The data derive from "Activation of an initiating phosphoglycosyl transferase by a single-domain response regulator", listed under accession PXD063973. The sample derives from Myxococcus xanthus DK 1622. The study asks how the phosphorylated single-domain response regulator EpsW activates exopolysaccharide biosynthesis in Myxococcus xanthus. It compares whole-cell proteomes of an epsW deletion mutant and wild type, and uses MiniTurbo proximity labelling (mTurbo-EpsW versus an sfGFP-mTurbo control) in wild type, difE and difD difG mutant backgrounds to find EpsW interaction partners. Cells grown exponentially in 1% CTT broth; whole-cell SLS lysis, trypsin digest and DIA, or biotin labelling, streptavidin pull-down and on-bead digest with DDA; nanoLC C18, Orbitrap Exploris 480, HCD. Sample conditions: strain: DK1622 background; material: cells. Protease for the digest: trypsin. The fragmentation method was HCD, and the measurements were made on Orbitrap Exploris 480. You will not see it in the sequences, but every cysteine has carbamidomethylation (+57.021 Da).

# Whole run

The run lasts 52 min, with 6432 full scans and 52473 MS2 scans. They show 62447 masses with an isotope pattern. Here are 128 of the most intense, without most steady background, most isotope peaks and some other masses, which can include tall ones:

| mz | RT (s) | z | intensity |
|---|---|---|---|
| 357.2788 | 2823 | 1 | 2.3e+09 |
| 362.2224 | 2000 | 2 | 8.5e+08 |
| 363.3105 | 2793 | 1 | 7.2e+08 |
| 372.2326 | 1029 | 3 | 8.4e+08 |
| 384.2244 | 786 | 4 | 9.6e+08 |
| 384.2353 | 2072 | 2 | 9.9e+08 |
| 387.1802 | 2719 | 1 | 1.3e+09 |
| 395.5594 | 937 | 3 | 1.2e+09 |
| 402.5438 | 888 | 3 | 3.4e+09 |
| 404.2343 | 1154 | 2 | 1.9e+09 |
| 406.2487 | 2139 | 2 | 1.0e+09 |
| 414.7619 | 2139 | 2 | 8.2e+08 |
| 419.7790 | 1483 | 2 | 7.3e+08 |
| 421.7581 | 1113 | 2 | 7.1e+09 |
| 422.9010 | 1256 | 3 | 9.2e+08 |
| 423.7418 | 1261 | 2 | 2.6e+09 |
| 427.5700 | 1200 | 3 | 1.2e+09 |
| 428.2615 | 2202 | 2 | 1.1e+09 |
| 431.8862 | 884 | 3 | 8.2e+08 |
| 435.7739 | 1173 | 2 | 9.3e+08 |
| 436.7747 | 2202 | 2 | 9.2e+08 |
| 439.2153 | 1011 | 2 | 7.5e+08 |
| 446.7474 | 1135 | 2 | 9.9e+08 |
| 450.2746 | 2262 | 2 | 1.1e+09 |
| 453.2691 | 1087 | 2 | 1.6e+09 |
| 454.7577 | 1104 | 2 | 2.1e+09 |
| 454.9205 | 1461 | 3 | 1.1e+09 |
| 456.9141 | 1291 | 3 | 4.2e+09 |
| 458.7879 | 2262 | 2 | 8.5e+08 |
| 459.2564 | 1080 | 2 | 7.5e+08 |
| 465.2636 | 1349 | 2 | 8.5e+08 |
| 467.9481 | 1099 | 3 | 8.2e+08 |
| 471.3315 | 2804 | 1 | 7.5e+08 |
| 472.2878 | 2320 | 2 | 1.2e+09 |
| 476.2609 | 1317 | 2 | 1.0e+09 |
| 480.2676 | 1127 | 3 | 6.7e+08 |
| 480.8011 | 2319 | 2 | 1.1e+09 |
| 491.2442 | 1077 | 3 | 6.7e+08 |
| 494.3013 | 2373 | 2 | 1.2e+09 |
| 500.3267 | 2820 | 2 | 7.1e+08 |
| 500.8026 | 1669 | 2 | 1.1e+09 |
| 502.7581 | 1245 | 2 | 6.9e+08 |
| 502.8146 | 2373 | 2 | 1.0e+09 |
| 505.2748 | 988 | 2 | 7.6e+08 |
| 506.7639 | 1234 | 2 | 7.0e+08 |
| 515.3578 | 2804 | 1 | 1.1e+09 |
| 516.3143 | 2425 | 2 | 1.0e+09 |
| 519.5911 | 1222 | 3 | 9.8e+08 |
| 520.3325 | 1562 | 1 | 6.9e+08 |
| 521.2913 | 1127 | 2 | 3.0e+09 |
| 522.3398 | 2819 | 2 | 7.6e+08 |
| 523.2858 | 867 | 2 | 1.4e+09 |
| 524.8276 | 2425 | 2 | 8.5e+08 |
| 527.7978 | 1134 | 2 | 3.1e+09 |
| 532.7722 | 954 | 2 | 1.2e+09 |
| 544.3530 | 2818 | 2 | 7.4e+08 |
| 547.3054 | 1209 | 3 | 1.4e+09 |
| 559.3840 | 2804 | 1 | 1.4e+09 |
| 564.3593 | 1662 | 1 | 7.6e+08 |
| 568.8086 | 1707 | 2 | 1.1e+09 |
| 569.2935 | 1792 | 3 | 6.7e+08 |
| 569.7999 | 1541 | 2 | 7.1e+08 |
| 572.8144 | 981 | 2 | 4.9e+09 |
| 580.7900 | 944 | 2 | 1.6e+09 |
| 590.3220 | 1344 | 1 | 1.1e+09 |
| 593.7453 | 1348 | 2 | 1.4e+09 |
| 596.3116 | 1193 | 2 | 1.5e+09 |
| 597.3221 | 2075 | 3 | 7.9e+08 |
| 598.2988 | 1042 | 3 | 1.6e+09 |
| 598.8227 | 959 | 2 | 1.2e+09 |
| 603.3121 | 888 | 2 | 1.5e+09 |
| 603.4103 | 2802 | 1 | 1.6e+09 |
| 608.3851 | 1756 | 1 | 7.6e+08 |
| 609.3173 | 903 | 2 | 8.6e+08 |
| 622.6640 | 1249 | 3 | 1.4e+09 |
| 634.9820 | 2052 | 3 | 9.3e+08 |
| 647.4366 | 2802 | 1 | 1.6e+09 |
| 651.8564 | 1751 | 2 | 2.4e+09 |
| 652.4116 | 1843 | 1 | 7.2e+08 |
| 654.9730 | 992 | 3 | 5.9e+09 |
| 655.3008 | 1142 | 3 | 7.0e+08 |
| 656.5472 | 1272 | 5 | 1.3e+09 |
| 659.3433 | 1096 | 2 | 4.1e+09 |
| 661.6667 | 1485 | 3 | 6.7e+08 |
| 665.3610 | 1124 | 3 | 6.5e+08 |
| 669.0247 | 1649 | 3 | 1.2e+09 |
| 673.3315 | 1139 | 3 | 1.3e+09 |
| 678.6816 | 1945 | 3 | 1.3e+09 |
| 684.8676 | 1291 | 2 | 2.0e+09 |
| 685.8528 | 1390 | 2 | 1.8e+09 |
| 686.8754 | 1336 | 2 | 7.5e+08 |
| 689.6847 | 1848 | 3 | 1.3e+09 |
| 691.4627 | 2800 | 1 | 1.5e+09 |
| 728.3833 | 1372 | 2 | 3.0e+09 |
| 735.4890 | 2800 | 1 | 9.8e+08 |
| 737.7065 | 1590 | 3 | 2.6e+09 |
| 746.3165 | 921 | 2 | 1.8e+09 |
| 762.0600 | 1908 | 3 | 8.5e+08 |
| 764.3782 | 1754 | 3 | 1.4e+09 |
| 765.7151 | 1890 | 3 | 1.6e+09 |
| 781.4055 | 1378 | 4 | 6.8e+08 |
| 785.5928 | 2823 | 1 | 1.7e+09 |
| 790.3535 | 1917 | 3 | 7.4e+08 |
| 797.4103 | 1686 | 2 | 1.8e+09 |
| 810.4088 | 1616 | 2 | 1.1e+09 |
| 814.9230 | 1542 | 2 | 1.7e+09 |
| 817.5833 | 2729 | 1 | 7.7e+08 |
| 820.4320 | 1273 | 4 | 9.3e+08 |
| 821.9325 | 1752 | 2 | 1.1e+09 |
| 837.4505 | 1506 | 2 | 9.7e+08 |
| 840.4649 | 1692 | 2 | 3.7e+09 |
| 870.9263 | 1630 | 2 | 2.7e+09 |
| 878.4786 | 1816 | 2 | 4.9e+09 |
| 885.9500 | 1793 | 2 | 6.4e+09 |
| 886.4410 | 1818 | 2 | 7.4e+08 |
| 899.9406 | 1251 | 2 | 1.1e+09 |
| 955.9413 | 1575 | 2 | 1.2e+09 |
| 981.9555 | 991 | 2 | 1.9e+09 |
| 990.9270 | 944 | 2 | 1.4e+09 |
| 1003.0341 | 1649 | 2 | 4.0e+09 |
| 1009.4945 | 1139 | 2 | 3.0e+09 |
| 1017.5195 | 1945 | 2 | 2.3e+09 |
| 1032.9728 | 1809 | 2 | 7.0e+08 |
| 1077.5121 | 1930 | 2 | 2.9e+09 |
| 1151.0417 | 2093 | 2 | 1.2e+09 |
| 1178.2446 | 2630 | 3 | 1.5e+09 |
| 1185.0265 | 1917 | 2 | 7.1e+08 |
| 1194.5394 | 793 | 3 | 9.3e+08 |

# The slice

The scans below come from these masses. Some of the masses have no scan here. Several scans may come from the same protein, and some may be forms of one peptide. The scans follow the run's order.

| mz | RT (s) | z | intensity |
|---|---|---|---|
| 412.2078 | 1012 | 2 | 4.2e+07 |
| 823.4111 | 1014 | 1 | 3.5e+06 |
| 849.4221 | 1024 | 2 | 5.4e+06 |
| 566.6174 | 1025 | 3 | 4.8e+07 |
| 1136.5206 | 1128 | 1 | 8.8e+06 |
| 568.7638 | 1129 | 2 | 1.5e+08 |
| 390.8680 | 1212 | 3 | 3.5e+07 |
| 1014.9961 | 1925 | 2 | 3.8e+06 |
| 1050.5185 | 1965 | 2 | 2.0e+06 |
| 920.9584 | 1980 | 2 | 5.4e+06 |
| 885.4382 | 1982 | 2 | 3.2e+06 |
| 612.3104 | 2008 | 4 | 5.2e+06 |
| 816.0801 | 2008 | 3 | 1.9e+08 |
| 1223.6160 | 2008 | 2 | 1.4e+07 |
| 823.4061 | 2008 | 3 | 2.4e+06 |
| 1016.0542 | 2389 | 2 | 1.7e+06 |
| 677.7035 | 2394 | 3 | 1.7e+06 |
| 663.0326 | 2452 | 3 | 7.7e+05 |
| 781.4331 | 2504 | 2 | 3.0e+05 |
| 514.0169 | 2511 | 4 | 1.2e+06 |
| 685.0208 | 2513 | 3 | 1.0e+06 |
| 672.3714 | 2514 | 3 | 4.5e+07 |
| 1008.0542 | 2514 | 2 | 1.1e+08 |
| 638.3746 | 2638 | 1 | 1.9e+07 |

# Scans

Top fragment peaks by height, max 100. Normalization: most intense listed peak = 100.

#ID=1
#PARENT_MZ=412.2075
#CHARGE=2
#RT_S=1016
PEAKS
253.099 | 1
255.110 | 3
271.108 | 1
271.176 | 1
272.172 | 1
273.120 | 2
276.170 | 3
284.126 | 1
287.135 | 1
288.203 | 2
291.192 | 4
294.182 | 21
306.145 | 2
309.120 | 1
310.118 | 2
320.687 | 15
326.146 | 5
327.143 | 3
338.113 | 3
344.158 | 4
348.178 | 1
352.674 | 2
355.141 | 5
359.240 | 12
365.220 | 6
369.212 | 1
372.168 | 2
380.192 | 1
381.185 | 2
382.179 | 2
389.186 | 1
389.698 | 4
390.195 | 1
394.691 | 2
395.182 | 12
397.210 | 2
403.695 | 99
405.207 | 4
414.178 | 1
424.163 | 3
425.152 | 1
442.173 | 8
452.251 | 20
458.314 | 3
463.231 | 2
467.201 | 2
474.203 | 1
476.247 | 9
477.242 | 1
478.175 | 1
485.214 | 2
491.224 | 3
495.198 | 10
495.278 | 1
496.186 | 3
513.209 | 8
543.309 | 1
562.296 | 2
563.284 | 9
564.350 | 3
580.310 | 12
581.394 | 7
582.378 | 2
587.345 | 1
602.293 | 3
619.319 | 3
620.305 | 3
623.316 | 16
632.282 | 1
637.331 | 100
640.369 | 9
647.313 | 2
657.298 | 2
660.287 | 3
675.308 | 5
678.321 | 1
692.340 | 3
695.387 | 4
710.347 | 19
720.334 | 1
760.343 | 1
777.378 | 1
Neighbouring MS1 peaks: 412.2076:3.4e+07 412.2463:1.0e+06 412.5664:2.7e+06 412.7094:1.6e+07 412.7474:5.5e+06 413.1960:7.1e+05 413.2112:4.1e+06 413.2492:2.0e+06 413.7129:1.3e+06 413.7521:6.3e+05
Assignment: WGQSAFK - 0.99
Source protein: Aconitate hydratase (acnA, Q1DCK3)
Interpreted peaks:
GQS-H2O internal: 255.11
GQS internal: 273.12
y2-H2O+: 276.17
QSA internal: 287.14
y2+: 294.18
SAF internal: 306.15
GQSA internal: 344.16
b3-NH3+: 355.14
y3+: 365.22
b3+: 372.17
parent-NH3++: 403.70
b4-NH3+: 442.17
y4+: 452.25
b5-NH3+: 513.21
y5-H2O+: 562.30
y5-NH3+: 563.28
y5+: 580.31
y6-H2O+: 619.32
y6-NH3+: 620.31
y6+: 637.33

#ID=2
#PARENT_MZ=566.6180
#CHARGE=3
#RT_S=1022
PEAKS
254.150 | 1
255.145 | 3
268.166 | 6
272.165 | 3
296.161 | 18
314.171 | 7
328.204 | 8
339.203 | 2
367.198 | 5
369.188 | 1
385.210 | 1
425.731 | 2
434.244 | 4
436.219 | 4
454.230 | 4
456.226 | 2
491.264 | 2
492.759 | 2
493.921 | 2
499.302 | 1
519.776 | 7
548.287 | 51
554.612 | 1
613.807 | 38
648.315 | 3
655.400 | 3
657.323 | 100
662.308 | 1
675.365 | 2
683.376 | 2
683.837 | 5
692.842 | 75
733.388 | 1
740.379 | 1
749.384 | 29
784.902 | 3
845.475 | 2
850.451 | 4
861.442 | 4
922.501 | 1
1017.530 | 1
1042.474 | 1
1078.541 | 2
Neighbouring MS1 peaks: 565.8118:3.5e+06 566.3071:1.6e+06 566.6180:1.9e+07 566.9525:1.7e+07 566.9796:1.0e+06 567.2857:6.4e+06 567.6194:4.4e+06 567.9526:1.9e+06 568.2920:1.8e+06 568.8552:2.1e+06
Assignment: EALASMGGNPDRINPR - 0.99
Source protein: Aconitate hydratase (acnA, Q1DCK3)
Interpreted peaks:
y2-NH3+: 255.15
b3-H2O+: 296.16
b3+: 314.17
y5++: 328.20
b4-H2O+: 367.20
y3-NH3+: 369.19
b4+: 385.21
y7-NH3++: 425.73
y7++: 434.24
b5-H2O+: 454.23
y8++: 491.26
y4+: 499.30
y9++: 519.78
y10++: 548.29
y11++: 613.81
y5+: 655.40
y12++: 657.32
y13-H2O++: 683.84
y13++: 692.84
y14-H2O++: 740.38
y14++: 749.38
y15++: 784.90
y7-NH3+: 850.45
y10-NH3+: 1078.54

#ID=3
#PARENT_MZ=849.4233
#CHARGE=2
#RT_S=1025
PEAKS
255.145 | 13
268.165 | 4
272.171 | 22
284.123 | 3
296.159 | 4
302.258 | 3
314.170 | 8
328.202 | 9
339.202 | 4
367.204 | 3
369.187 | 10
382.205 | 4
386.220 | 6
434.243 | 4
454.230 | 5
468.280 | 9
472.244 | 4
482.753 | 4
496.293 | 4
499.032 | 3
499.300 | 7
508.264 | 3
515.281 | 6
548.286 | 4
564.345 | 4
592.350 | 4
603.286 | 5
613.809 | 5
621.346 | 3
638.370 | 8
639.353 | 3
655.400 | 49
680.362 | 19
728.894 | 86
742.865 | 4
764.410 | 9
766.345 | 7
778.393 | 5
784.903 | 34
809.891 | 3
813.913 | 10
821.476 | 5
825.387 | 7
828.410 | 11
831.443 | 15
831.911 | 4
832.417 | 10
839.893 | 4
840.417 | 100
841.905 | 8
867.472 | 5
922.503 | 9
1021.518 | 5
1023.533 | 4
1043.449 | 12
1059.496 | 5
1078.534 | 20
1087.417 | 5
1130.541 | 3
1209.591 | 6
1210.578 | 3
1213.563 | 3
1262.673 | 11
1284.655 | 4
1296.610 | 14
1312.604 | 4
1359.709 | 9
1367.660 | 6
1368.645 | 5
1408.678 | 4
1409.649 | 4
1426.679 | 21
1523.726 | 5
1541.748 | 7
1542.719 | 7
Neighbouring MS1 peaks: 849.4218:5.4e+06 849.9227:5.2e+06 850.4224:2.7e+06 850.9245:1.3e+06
Same neutral mass as scan 2, in a different charge state and at about the same time. The peaks in common include scan 2's b3+, y4+, y5+, y10++, y11++ and y15++.
Assignment: EALASMGGNPDRINPR - 0.99
Source protein: Aconitate hydratase (acnA, Q1DCK3)
Interpreted peaks:
y2-NH3+: 255.15
y2+: 272.17
b3-H2O+: 296.16
b3+: 314.17
b4-H2O+: 367.20
y3-NH3+: 369.19
y3+: 386.22
b5-H2O+: 454.23
b5+: 472.24
y8-NH3++: 482.75
y4+: 499.30
y10++: 548.29
b6+: 603.29
y11++: 613.81
y5-NH3+: 638.37
y5+: 655.40
y15++: 784.90
parent-H2O++: 840.42
y7+: 867.47
y9-NH3+: 1021.52
b11+: 1043.45
y10-NH3+: 1078.53
y11-NH3+: 1209.59
y12-NH3+: 1296.61
y13-NH3+: 1367.66
b14-H2O+: 1408.68
b14-NH3+: 1409.65
b14+: 1426.68
b15+: 1523.73

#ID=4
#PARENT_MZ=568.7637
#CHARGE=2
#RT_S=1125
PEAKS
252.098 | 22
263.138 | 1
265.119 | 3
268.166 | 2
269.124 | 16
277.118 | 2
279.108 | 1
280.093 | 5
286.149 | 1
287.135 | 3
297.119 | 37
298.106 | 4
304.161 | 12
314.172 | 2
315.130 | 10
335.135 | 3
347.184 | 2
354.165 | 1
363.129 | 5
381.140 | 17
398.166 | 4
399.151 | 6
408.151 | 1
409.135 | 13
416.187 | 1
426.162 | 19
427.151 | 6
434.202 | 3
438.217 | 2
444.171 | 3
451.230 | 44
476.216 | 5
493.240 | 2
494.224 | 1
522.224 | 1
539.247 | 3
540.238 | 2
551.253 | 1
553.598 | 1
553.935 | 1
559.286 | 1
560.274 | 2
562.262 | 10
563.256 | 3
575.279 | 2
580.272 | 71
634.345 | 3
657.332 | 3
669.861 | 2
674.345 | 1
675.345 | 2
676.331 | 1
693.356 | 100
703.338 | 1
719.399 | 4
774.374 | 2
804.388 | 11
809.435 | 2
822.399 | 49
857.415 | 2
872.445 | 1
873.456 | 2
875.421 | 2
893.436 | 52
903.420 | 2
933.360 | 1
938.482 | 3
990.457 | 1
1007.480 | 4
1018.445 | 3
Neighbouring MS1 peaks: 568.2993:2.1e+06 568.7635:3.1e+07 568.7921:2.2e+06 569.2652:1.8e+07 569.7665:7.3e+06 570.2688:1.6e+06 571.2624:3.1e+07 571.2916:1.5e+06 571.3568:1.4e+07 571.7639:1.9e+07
Assignment: ENAELEFER - 0.99
Source protein: Aconitate hydratase (acnA, Q1DCK3)
Interpreted peaks:
EF internal: 277.12
y2-H2O+: 286.15
a3+: 287.14
b3-H2O+: 297.12
b3-NH3+: 298.11
y2+: 304.16
AEL internal: 314.17
b3+: 315.13
y5++: 347.18
b4-H2O+: 426.16
y3-NH3+: 434.20
y7-H2O++: 438.22
b4+: 444.17
y3+: 451.23
b5-H2O+: 539.25
y4-H2O+: 562.26
y4+: 580.27
y5-H2O+: 675.35
y5-NH3+: 676.33
y5+: 693.36
y6-H2O+: 804.39
y6+: 822.40
y7-H2O+: 875.42
y7+: 893.44
y8-NH3+: 990.46
y8+: 1007.48

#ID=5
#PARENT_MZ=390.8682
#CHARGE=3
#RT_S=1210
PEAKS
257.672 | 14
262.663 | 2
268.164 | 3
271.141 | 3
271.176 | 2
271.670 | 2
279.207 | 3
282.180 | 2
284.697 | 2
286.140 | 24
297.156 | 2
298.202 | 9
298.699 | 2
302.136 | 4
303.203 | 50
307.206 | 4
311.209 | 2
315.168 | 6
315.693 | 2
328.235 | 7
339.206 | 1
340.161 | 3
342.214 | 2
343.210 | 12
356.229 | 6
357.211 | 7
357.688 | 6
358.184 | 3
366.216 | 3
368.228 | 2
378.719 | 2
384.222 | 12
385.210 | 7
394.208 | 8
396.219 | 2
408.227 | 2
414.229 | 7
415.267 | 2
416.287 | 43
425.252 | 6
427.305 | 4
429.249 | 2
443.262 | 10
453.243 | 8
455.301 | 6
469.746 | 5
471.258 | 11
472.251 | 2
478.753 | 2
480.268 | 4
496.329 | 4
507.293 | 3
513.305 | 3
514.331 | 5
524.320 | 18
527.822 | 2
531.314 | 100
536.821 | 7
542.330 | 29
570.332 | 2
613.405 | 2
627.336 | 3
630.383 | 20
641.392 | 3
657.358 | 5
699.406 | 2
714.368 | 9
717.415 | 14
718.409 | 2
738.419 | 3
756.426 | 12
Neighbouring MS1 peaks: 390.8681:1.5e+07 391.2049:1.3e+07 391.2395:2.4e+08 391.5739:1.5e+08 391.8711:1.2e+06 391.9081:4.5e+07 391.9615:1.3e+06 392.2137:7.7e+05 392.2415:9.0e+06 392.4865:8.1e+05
Assignment: DVEISFHPAR - 0.85
Source protein: Aconitate hydratase (acnA, Q1DCK3)
Interpreted peaks:
y3+: 343.21
y6++: 357.69
y7++: 414.23
y8-H2O++: 469.75
y8++: 478.75
y4+: 480.27
y5+: 627.34
y6+: 714.37

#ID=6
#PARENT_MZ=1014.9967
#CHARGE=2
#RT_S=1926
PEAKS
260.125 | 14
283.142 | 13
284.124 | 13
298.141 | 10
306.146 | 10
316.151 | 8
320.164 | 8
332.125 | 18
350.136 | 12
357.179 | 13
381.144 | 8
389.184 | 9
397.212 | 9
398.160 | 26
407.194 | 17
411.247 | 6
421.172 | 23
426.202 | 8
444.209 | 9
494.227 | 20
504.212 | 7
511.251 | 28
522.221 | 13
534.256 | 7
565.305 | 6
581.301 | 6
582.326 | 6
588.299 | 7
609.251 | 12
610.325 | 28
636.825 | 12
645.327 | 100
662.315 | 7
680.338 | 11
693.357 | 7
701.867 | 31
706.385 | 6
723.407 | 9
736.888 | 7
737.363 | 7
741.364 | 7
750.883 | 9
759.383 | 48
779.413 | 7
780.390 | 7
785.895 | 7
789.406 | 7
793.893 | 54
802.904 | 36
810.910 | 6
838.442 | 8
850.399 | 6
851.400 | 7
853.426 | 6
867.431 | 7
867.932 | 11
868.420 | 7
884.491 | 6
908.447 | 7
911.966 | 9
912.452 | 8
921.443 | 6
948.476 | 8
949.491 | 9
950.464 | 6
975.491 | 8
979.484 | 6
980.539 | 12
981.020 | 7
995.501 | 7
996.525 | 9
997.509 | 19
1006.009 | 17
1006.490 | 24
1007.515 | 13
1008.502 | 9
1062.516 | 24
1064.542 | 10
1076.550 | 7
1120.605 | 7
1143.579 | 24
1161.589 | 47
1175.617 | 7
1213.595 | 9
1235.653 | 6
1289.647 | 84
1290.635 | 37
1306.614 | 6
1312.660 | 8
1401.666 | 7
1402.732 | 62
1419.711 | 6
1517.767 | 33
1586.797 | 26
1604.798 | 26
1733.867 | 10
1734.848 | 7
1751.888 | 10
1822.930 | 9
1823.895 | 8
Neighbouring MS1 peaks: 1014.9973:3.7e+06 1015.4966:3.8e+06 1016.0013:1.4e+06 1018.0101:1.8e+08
Assignment: NPADLVIDHSVQIDSFATS - 0.99
Source protein: Aconitate hydratase (acnA, Q1DCK3)
Interpreted peaks:
y3-H2O+: 260.13
b3+: 283.14
PAD internal: 284.12
IDS-H2O internal: 298.14
SFA internal: 306.15
IDS internal: 316.15
FAT internal: 320.16
DSF-H2O internal: 332.13
DSF internal: 350.14
QID internal: 357.18
b4-NH3+: 381.14
PADL internal: 397.21
b4+: 398.16
y4-H2O+: 407.19
DSFA internal: 421.17
QIDS internal: 444.21
b5-NH3+: 494.23
b5+: 511.25
b11++: 581.30
a6+: 582.33
y6-H2O+: 609.25
b6+: 610.33
b12-NH3++: 636.83
b12++: 645.33
b13-NH3++: 693.36
b13++: 701.87
b7-NH3+: 706.39
b7+: 723.41
b14-NH3++: 750.88
b14++: 759.38
b15-H2O++: 793.89
b15++: 802.90
b8+: 838.44
y8-H2O+: 850.40
b16-H2O++: 867.43
b16-NH3++: 867.93
y8+: 868.42
b17++: 911.97
y9-NH3+: 950.46
b9+: 975.49
parent-H2O++: 1006.01
parent-NH3++: 1006.49
b10+: 1062.52
b11-H2O+: 1143.58
b11+: 1161.59
b12+: 1289.65
y12+: 1306.61
y13-H2O+: 1401.67
b13+: 1402.73
b14+: 1517.77
b15-H2O+: 1586.80
b15+: 1604.80
b16-H2O+: 1733.87
b16-NH3+: 1734.85
b16+: 1751.89
b17+: 1822.93

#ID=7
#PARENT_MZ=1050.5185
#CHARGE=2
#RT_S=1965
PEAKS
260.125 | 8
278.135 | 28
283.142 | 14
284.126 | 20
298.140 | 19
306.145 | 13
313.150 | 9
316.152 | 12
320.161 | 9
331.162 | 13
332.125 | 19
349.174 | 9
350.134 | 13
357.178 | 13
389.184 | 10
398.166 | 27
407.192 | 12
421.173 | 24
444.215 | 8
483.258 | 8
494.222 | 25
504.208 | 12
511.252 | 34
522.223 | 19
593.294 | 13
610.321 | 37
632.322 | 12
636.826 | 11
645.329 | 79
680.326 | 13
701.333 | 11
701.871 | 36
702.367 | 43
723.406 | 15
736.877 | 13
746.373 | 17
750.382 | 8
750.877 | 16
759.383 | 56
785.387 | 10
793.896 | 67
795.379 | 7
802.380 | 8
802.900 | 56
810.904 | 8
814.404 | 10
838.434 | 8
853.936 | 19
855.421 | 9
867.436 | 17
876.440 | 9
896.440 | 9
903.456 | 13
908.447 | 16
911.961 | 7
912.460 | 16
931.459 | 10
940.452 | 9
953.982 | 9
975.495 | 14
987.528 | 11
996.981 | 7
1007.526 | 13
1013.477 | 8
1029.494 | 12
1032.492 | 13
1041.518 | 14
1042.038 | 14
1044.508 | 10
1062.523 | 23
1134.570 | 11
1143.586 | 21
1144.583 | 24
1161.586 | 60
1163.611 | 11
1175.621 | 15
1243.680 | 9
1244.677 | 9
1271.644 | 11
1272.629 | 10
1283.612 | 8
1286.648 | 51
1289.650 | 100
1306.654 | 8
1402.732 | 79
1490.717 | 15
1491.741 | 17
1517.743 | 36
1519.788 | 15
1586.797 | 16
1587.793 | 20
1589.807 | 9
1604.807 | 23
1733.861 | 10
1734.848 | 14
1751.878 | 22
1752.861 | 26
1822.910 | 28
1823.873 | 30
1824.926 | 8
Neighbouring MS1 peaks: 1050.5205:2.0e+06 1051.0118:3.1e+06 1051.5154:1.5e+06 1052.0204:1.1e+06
Against scan 6, this peptide measures about 71.04 Da heavier. Shared peaks include that scan's b13++, b14+, b14++, b15+, b15++, b16+, b17+ and b17++.
Assignment: NPADLVIDHSVQIDSFATSA - 0.99
Source protein: Aconitate hydratase (acnA, Q1DCK3)
Interpreted peaks:
y3-H2O+: 260.13
y3+: 278.14
b3+: 283.14
PAD internal: 284.13
IDS-H2O internal: 298.14
SFA internal: 306.15
IDS internal: 316.15
FAT internal: 320.16
y4-H2O+: 331.16
DSF-H2O internal: 332.13
y4+: 349.17
DSF internal: 350.13
QID internal: 357.18
b4+: 398.17
SFAT internal: 407.19
DSFA internal: 421.17
a5+: 483.26
b5-NH3+: 494.22
b5+: 511.25
b6-NH3+: 593.29
b6+: 610.32
b12-NH3++: 636.83
b12++: 645.33
b13++: 701.87
b13++ isotope: 702.37
b7+: 723.41
b14-H2O++: 750.38
b14-NH3++: 750.88
b14++: 759.38
b15-H2O++: 793.90
y15++: 795.38
b15++: 802.90
b8+: 838.43
b16-H2O++: 867.44
b16++: 876.44
b17-NH3++: 903.46
b17++: 911.96
b9+: 975.50
b19-H2O++: 996.98
parent-H2O++: 1041.52
b10-H2O+: 1044.51
b10+: 1062.52
b11-H2O+: 1143.59
b11-NH3+: 1144.58
b11+: 1161.59
b12-H2O+: 1271.64
b12-NH3+: 1272.63
b12+: 1289.65
b13+: 1402.73
y14+: 1490.72
b14+: 1517.74
b15-H2O+: 1586.80
b15-NH3+: 1587.79
y15+: 1589.81
b15+: 1604.81
b16-H2O+: 1733.86
b16-NH3+: 1734.85
b16+: 1751.88
b17+: 1822.91

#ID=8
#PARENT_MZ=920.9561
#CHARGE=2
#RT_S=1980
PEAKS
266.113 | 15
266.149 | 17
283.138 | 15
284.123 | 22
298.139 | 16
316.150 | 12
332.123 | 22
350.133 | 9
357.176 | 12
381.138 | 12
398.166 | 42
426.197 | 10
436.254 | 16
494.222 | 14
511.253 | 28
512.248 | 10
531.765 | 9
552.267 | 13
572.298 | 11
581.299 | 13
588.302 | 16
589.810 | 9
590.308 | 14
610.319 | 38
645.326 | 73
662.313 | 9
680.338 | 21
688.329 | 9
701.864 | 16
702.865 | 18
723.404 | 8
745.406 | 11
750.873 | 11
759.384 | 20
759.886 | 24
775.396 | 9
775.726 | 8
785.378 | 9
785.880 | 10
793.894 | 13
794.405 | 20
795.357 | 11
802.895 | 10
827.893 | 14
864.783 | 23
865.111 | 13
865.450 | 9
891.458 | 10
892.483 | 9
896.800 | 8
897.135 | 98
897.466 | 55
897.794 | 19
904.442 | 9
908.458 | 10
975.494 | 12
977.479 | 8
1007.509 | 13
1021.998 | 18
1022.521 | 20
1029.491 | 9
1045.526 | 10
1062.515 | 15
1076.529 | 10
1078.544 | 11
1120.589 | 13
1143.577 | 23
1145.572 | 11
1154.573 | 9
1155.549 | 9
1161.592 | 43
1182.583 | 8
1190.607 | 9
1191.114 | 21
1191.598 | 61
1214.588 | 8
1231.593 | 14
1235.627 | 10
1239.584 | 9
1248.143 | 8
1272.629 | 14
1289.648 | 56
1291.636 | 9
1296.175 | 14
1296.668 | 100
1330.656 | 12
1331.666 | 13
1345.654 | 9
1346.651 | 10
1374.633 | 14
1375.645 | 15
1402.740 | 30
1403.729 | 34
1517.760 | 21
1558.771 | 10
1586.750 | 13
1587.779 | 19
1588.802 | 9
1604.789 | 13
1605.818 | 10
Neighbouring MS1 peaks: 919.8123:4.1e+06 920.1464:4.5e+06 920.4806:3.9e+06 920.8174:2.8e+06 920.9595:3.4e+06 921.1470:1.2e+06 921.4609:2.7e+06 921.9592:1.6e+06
Compared with scan 6, the neutral mass is about 188.08 Da lighter. The peaks in common include that scan's b12+, b12++, b13+, b13++, b14+, b14++, b15+ and b15++.
Assignment: NPADLVIDHSVQIDSFA - 0.99
Source protein: Aconitate hydratase (acnA, Q1DCK3)
Interpreted peaks:
b3-NH3+: 266.11
b3+: 283.14
PAD internal: 284.12
IDS-H2O internal: 298.14
IDS internal: 316.15
DSF-H2O internal: 332.12
DSF internal: 350.13
QID internal: 357.18
b4-NH3+: 381.14
b4+: 398.17
b5-NH3+: 494.22
b5+: 511.25
b10++: 531.77
y5+: 552.27
b11-H2O++: 572.30
b11++: 581.30
b6+: 610.32
b12++: 645.33
y6-H2O+: 662.31
b13++: 701.86
b7+: 723.40
b14-NH3++: 750.87
b14++: 759.38
b14++ isotope: 759.89
b15-H2O++: 793.89
b15++: 802.90
b9+: 975.49
b10+: 1062.52
b11-H2O+: 1143.58
b11+: 1161.59
y11+: 1231.59
b12-NH3+: 1272.63
b12+: 1289.65
y12+: 1330.66
y12+ isotope: 1331.67
b13+: 1402.74
b14+: 1517.76
y14+: 1558.77
b15-NH3+: 1587.78
b15+: 1604.79

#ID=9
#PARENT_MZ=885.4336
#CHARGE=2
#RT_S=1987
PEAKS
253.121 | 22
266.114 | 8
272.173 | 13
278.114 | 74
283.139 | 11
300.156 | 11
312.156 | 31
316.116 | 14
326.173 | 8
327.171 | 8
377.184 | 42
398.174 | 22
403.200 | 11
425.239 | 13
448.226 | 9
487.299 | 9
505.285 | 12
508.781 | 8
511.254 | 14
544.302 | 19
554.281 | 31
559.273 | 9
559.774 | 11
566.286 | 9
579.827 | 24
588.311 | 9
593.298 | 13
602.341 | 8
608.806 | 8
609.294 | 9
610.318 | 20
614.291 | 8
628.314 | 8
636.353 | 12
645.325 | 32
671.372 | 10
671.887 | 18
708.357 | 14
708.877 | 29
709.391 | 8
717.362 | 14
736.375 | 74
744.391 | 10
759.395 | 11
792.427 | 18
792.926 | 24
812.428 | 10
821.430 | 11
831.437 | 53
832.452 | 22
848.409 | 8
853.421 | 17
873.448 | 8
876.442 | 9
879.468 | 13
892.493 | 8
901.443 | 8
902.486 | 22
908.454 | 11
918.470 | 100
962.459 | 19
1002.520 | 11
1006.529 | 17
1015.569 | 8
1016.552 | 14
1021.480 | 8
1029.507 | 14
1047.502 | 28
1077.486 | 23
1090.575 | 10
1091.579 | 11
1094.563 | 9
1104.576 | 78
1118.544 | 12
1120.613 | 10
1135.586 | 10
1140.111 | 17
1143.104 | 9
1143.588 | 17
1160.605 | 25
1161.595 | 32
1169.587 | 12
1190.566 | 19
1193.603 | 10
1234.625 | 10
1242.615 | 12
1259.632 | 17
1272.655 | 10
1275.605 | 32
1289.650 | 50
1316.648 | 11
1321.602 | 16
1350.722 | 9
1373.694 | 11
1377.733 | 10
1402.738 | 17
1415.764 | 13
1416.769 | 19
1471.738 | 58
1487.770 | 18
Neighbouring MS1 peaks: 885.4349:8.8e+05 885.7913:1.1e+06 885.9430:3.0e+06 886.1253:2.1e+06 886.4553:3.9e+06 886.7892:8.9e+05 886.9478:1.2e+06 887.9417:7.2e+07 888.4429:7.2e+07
Compared with scan 8, this peptide measures about 71.05 Da lighter. Shared peaks include scan 8's b4+, b5+, b6+, b11+, b12+, b12++, b13+ and b14++. Shifted by that mass: scan 8's y12+ to 1259.63 (y11+ here).
Assignment: NPADLVIDHSVQIDSF - 0.90
Source protein: Aconitate hydratase (acnA, Q1DCK3)
Interpreted peaks:
y2+: 253.12
b3-NH3+: 266.11
b3+: 283.14
b4+: 398.17
b5+: 511.25
b6-NH3+: 593.30
y5+: 609.29
b6+: 610.32
b12++: 645.33
y6+: 708.36
b14++: 759.40
parent-H2O++: 876.44
b11-H2O+: 1143.59
b11+: 1161.60
y11-NH3+: 1242.62
y11+: 1259.63
b12+: 1289.65
b13+: 1402.74

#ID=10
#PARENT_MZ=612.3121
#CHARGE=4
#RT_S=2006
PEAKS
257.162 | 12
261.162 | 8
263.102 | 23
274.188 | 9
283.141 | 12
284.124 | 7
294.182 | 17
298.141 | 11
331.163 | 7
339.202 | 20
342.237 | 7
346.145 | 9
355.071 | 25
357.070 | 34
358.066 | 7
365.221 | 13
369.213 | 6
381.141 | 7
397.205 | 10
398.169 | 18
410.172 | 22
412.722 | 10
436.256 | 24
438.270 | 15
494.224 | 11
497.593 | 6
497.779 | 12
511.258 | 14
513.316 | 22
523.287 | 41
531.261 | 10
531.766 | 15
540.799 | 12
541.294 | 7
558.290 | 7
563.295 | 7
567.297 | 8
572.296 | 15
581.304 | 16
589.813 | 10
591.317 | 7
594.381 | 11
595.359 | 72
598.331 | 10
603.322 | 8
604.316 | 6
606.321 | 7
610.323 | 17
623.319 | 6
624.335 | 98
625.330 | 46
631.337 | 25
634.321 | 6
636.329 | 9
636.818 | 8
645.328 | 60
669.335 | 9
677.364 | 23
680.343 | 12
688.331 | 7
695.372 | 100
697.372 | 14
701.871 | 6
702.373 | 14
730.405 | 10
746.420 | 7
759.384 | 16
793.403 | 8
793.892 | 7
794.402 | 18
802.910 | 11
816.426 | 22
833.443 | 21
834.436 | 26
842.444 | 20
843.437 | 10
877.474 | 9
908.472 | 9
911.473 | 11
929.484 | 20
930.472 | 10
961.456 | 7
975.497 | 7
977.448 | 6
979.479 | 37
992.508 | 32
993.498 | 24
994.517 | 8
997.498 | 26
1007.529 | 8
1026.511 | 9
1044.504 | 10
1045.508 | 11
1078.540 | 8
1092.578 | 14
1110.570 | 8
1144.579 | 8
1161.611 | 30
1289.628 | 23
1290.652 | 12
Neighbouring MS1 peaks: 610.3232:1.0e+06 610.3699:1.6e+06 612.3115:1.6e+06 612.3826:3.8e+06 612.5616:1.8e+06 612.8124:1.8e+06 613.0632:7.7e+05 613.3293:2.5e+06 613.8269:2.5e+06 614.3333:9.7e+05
Relative to scan 7, this peptide measures about 346.20 Da heavier. The peaks in common include scan 7's b6+, b9+, b11+, b12+, b12++, b13++, b14++ and b15++. Moved by the same mass: that scan's y3+ to 624.34 (y6+ here), y4+ to 695.37 (y7+ here).
Assignment: NPADLVIDHSVQIDSFATSAAFK - 0.99
Source protein: Aconitate hydratase (acnA, Q1DCK3)
Interpreted peaks:
b3+: 283.14
PAD internal: 284.12
y2+: 294.18
ATSA internal: 331.16
y3+: 365.22
b4-NH3+: 381.14
b4+: 398.17
y8-H2O++: 412.72
y4+: 436.26
b5-NH3+: 494.22
b5+: 511.26
y5+: 523.29
b10++: 531.77
b11-H2O++: 572.30
b11++: 581.30
y6-H2O+: 606.32
b6+: 610.32
y6+: 624.34
y12-H2O++: 634.32
b12-H2O++: 636.33
b12-NH3++: 636.82
b12++: 645.33
y7-H2O+: 677.36
y7+: 695.37
b13++: 701.87
b14++: 759.38
b15-H2O++: 793.89
b15++: 802.91
y8+: 842.44
y9-H2O+: 911.47
y9+: 929.48
b9+: 975.50
b19-NH3++: 997.50
y10+: 1044.50
b10-NH3+: 1045.51
b11-NH3+: 1144.58
b11+: 1161.61
b12+: 1289.63

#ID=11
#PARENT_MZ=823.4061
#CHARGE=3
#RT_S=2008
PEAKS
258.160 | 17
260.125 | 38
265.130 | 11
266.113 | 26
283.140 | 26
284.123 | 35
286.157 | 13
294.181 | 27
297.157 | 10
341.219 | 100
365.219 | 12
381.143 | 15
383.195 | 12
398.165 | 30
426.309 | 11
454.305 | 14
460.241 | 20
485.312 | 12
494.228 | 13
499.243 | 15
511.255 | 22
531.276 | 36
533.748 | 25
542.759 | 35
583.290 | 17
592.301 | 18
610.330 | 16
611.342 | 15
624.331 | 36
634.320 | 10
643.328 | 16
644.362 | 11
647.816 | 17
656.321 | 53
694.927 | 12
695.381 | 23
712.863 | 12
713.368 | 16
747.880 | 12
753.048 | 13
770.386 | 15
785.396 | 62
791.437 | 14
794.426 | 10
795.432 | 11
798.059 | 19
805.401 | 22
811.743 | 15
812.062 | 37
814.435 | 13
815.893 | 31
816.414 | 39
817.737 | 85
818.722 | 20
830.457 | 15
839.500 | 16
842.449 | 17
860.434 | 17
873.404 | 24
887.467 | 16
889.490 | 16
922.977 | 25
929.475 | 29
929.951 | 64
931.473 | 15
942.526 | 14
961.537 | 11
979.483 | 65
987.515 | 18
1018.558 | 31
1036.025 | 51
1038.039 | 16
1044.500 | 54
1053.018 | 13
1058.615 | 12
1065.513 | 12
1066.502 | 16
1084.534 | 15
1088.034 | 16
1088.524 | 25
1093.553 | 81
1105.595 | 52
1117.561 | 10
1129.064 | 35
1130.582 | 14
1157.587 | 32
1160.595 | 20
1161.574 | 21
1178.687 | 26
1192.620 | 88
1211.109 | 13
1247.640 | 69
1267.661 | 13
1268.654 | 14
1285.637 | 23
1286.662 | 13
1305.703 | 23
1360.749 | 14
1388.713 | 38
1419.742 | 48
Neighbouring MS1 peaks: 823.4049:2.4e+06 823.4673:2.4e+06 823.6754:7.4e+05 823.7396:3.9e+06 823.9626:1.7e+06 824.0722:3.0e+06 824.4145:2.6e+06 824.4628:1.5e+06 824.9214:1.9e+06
Compared with scan 10, this peptide measures about 21.98 Da heavier. The peaks in common include that scan's b6+, y2+, y3+, y6+, y7+, y8+, y9+ and y10+. Shifted by that mass, divided by the ion's charge: scan 10's b10++ to 542.76, b11++ to 592.30, b12++ to 656.32, b13++ to 712.86, b14++ to 770.39.
Assignment: NPADLVIDHSVQIDSFATSAAFK with a sodium ion in place of a proton (+21.982 Da) (unlocalised) - 0.90
Source protein: Aconitate hydratase (acnA, Q1DCK3)
Interpreted peaks:
ATS internal: 260.13
b3-H2O+: 265.13
b3-NH3+: 266.11
b3+: 283.14
PAD internal: 284.12
y2+: 294.18
VQI internal: 341.22
y3+: 365.22
b4-NH3+: 381.14
b4+: 398.17
b5-NH3+: 494.23
b9++: 499.24
b5+: 511.26
b10-H2O++: 533.75
b10++: 542.76
b11-H2O++: 583.29
b11++: 592.30
b6+: 610.33
y6+: 624.33
y12-H2O++: 634.32
y12++: 643.33
b12-NH3++: 647.82
b12++: 656.32
y7+: 695.38
b13++: 712.86
b13++ isotope: 713.37
y21+++: 753.05
b14++: 770.39
y22+++: 785.40
parent-NH3+++: 817.74
y8+: 842.45
y16++: 873.40
y9+: 929.48
y17++: 929.95
y18++: 979.48
y19++: 1036.03
y10+: 1044.50
b10-H2O+: 1066.50
y20-H2O++: 1084.53
b21++: 1088.03
y20++: 1093.55
y21++: 1129.06
y11+: 1157.59
b22++: 1161.57
y12+: 1285.64

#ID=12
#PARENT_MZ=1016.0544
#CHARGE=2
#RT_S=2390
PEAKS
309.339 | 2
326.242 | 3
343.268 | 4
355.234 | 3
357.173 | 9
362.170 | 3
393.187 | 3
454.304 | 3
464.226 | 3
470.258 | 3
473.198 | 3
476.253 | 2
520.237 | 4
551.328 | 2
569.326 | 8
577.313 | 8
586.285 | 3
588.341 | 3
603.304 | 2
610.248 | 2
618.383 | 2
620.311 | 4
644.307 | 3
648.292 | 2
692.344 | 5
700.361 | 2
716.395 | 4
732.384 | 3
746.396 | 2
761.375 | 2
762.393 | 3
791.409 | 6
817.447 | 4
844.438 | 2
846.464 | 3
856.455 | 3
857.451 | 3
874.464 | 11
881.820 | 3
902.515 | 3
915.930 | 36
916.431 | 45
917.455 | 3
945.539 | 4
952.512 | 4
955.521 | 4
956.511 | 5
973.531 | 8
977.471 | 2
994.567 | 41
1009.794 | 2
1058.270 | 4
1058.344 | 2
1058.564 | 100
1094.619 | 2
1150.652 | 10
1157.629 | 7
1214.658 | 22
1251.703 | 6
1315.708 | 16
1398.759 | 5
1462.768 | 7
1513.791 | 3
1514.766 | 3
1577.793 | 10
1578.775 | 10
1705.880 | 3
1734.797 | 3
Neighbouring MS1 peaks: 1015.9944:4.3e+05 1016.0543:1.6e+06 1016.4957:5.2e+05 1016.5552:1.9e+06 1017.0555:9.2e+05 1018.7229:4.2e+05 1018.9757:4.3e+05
Assignment: VLLQDFTGVPAVVDLAAM[Oxidation]R - 0.99
Source protein: Aconitate hydratase (acnA, Q1DCK3)
Interpreted peaks:
b3+: 326.24
LLQ internal: 355.23
LQD internal: 357.17
y3+: 393.19
b4+: 454.30
y4+: 464.23
LLQD internal: 470.26
b5-H2O+: 551.33
b5+: 569.33
y5+: 577.31
y6+: 692.34
b6+: 716.40
y7+: 791.41
b7+: 817.45
y16-H2O++: 844.44
a8+: 846.46
b8-H2O+: 856.46
b8-NH3+: 857.45
b8+: 874.46
a9+: 945.54
b9-H2O+: 955.52
b9-NH3+: 956.51
b9+: 973.53
y10-CH4SO+: 994.57
y10+: 1058.56
y12-CH4SO+: 1150.65
y11+: 1157.63
y12+: 1214.66
y13-CH4SO+: 1251.70
y13+: 1315.71
y14+: 1462.77
y15-CH4SO+: 1513.79
y15+: 1577.79
y16+: 1705.88

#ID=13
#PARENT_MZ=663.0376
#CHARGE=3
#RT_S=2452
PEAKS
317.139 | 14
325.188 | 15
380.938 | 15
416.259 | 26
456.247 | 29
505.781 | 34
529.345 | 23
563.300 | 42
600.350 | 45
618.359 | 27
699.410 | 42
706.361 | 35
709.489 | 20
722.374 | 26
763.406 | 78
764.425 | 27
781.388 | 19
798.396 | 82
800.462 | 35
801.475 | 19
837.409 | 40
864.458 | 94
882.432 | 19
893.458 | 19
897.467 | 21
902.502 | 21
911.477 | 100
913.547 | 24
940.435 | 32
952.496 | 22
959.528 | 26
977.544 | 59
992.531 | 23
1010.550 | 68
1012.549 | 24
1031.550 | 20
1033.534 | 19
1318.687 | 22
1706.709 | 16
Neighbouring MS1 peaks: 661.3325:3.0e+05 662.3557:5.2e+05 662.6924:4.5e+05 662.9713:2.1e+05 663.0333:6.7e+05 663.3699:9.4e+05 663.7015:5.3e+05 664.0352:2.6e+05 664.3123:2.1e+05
Assignment: LPAGATATDLVLTVTQM[Oxidation]LR - 0.90
Source protein: Aconitate hydratase (acnA, Q1DCK3)
Interpreted peaks:
y4+: 563.30
y6-CH4SO+: 699.41
y6+: 763.41
b9+: 798.40
y7-CH4SO+: 800.46
y7+: 864.46
b10+: 911.48
y8-CH4SO+: 913.55
y8-H2O+: 959.53
y8+: 977.54
b11-H2O+: 992.53
b11+: 1010.55

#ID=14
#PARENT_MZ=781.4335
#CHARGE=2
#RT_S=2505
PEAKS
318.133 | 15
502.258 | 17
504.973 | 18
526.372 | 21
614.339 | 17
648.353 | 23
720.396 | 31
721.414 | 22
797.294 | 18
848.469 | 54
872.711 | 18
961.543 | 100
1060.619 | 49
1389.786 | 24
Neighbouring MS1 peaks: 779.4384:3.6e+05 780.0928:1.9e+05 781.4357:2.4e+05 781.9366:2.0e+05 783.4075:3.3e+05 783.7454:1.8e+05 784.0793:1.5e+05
Assignment: TATDLVLTVTQMLR - 0.90
Source protein: Aconitate hydratase (acnA, Q1DCK3)
Interpreted peaks:
b5+: 502.26
y5+: 648.35
y7+: 848.47
y8+: 961.54
y9+: 1060.62
y12+: 1389.79

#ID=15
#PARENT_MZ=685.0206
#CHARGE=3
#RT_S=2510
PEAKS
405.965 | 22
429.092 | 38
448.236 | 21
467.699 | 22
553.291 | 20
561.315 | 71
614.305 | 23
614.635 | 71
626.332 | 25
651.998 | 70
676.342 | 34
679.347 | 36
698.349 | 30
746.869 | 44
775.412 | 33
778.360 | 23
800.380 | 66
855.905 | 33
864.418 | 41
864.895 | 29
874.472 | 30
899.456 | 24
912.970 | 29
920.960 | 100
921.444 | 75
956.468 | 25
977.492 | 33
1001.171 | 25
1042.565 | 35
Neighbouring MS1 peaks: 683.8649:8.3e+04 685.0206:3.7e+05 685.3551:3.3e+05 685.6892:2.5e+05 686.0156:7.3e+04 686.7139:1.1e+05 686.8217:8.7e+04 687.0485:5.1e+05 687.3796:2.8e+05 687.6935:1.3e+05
Assignment: VLLQDFTGVPAVVDLAAMR and a calcium ion in place of two protons (+37.947 Da), position not fixed by the fragments - 0.90
Source protein: Aconitate hydratase (acnA, Q1DCK3)
Interpreted peaks:
y4+: 448.24
y5+: 561.32
y17+++: 614.31
y18+++: 652.00
y6+: 676.34
parent-NH3+++: 679.35
y7+: 775.41
y15++: 800.38
y16-NH3++: 855.91
y16++: 864.42
y8+: 874.47
y17++: 920.96
y18++: 977.49
y10+: 1042.57

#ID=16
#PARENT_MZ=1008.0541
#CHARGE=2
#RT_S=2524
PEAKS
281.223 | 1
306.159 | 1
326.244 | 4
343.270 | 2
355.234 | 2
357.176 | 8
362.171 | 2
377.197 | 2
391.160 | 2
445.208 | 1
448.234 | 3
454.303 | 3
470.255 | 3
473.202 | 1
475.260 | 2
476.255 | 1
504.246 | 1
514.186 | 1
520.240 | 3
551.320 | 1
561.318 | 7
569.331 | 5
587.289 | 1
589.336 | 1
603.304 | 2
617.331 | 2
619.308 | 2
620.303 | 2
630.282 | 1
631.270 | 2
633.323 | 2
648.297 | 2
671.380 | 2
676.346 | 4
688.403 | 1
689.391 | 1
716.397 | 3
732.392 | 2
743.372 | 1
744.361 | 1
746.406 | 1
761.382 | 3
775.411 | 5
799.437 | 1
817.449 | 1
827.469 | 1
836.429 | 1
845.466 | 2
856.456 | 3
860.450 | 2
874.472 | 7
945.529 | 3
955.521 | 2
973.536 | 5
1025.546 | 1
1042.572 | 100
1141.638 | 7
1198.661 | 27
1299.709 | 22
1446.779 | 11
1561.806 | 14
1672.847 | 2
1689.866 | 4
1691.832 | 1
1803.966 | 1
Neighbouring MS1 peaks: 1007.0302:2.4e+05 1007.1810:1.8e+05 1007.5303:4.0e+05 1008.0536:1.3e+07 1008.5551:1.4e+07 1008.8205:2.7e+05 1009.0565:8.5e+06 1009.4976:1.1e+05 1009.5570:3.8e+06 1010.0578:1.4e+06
Relative to scan 12, the neutral mass is about 16.00 Da lighter. The peaks in common include that scan's b3+, b4+, b5+, b6+, b7+, b8+ and b9+. Shifted by that mass: that scan's y3+ to 377.20, y4+ to 448.23, y5+ to 561.32, y6+ to 676.35, y7+ to 775.41.
Assignment: VLLQDFTGVPAVVDLAAMR - 0.99
Source protein: Aconitate hydratase (acnA, Q1DCK3)
Interpreted peaks:
y2+: 306.16
b3+: 326.24
LLQ internal: 355.23
LQD internal: 357.18
y3+: 377.20
QDF internal: 391.16
y4+: 448.23
b4+: 454.30
LQDF internal: 504.25
b5-H2O+: 551.32
y5+: 561.32
b5+: 569.33
y6+: 676.35
a6+: 688.40
b6+: 716.40
y7+: 775.41
b7-H2O+: 799.44
b7+: 817.45
y16-H2O++: 836.43
b8-H2O+: 856.46
b8+: 874.47
b9-H2O+: 955.52
b9+: 973.54
y10-NH3+: 1025.55
y10+: 1042.57
y12+: 1198.66
y13+: 1299.71
y14+: 1446.78
y15+: 1561.81
y16-NH3+: 1672.85
y16+: 1689.87

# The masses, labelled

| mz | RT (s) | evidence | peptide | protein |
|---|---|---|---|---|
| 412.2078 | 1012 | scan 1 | WGQSAFK | acnA |
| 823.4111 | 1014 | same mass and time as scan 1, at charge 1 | WGQSAFK | acnA |
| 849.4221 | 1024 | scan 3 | EALASMGGNPDRINPR | acnA |
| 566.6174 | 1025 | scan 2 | EALASMGGNPDRINPR | acnA |
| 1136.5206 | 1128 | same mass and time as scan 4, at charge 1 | ENAELEFER | acnA |
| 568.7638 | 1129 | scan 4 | ENAELEFER | acnA |
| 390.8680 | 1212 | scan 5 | DVEISFHPAR | acnA |
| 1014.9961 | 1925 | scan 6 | NPADLVIDHSVQIDSFATS | acnA |
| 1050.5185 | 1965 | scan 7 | NPADLVIDHSVQIDSFATSA | acnA |
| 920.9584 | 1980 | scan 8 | NPADLVIDHSVQIDSFA | acnA |
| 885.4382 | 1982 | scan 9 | NPADLVIDHSVQIDSF | acnA |
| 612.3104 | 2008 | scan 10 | NPADLVIDHSVQIDSFATSAAFK | acnA |
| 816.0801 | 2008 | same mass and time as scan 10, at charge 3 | NPADLVIDHSVQIDSFATSAAFK | acnA |
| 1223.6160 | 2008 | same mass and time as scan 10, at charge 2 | NPADLVIDHSVQIDSFATSAAFK | acnA |
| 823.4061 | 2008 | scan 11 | NPADLVIDHSVQIDSFATSAAFK + a sodium ion in place of a proton (+21.982 Da) (site open) | acnA |
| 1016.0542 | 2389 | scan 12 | VLLQDFTGVPAVVDLAAM[Oxidation]R | acnA |
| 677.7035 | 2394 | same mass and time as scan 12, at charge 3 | VLLQDFTGVPAVVDLAAM[Oxidation]R | acnA |
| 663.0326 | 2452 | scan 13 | LPAGATATDLVLTVTQM[Oxidation]LR | acnA |
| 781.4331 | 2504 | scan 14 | TATDLVLTVTQMLR | acnA |
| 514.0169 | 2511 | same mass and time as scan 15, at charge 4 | VLLQDFTGVPAVVDLAAMR, carrying a calcium ion in place of two protons (+37.947 Da) at an undetermined site | acnA |
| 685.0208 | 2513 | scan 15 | VLLQDFTGVPAVVDLAAMR and a calcium ion in place of two protons (+37.947 Da), position not fixed by the fragments | acnA |
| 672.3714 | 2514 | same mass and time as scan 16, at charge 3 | VLLQDFTGVPAVVDLAAMR | acnA |
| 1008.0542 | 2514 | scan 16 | VLLQDFTGVPAVVDLAAMR | acnA |
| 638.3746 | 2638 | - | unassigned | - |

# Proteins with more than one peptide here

- Scans 1, 2, 3, 4, 5, 6, 7, 8, 9, 10, 11, 12, 13, 14, 15 and 16: 12 peptides of Aconitate hydratase (acnA, Q1DCK3). These scans cover residues 74-150, 160-166 and 252-270 of its 909 residues.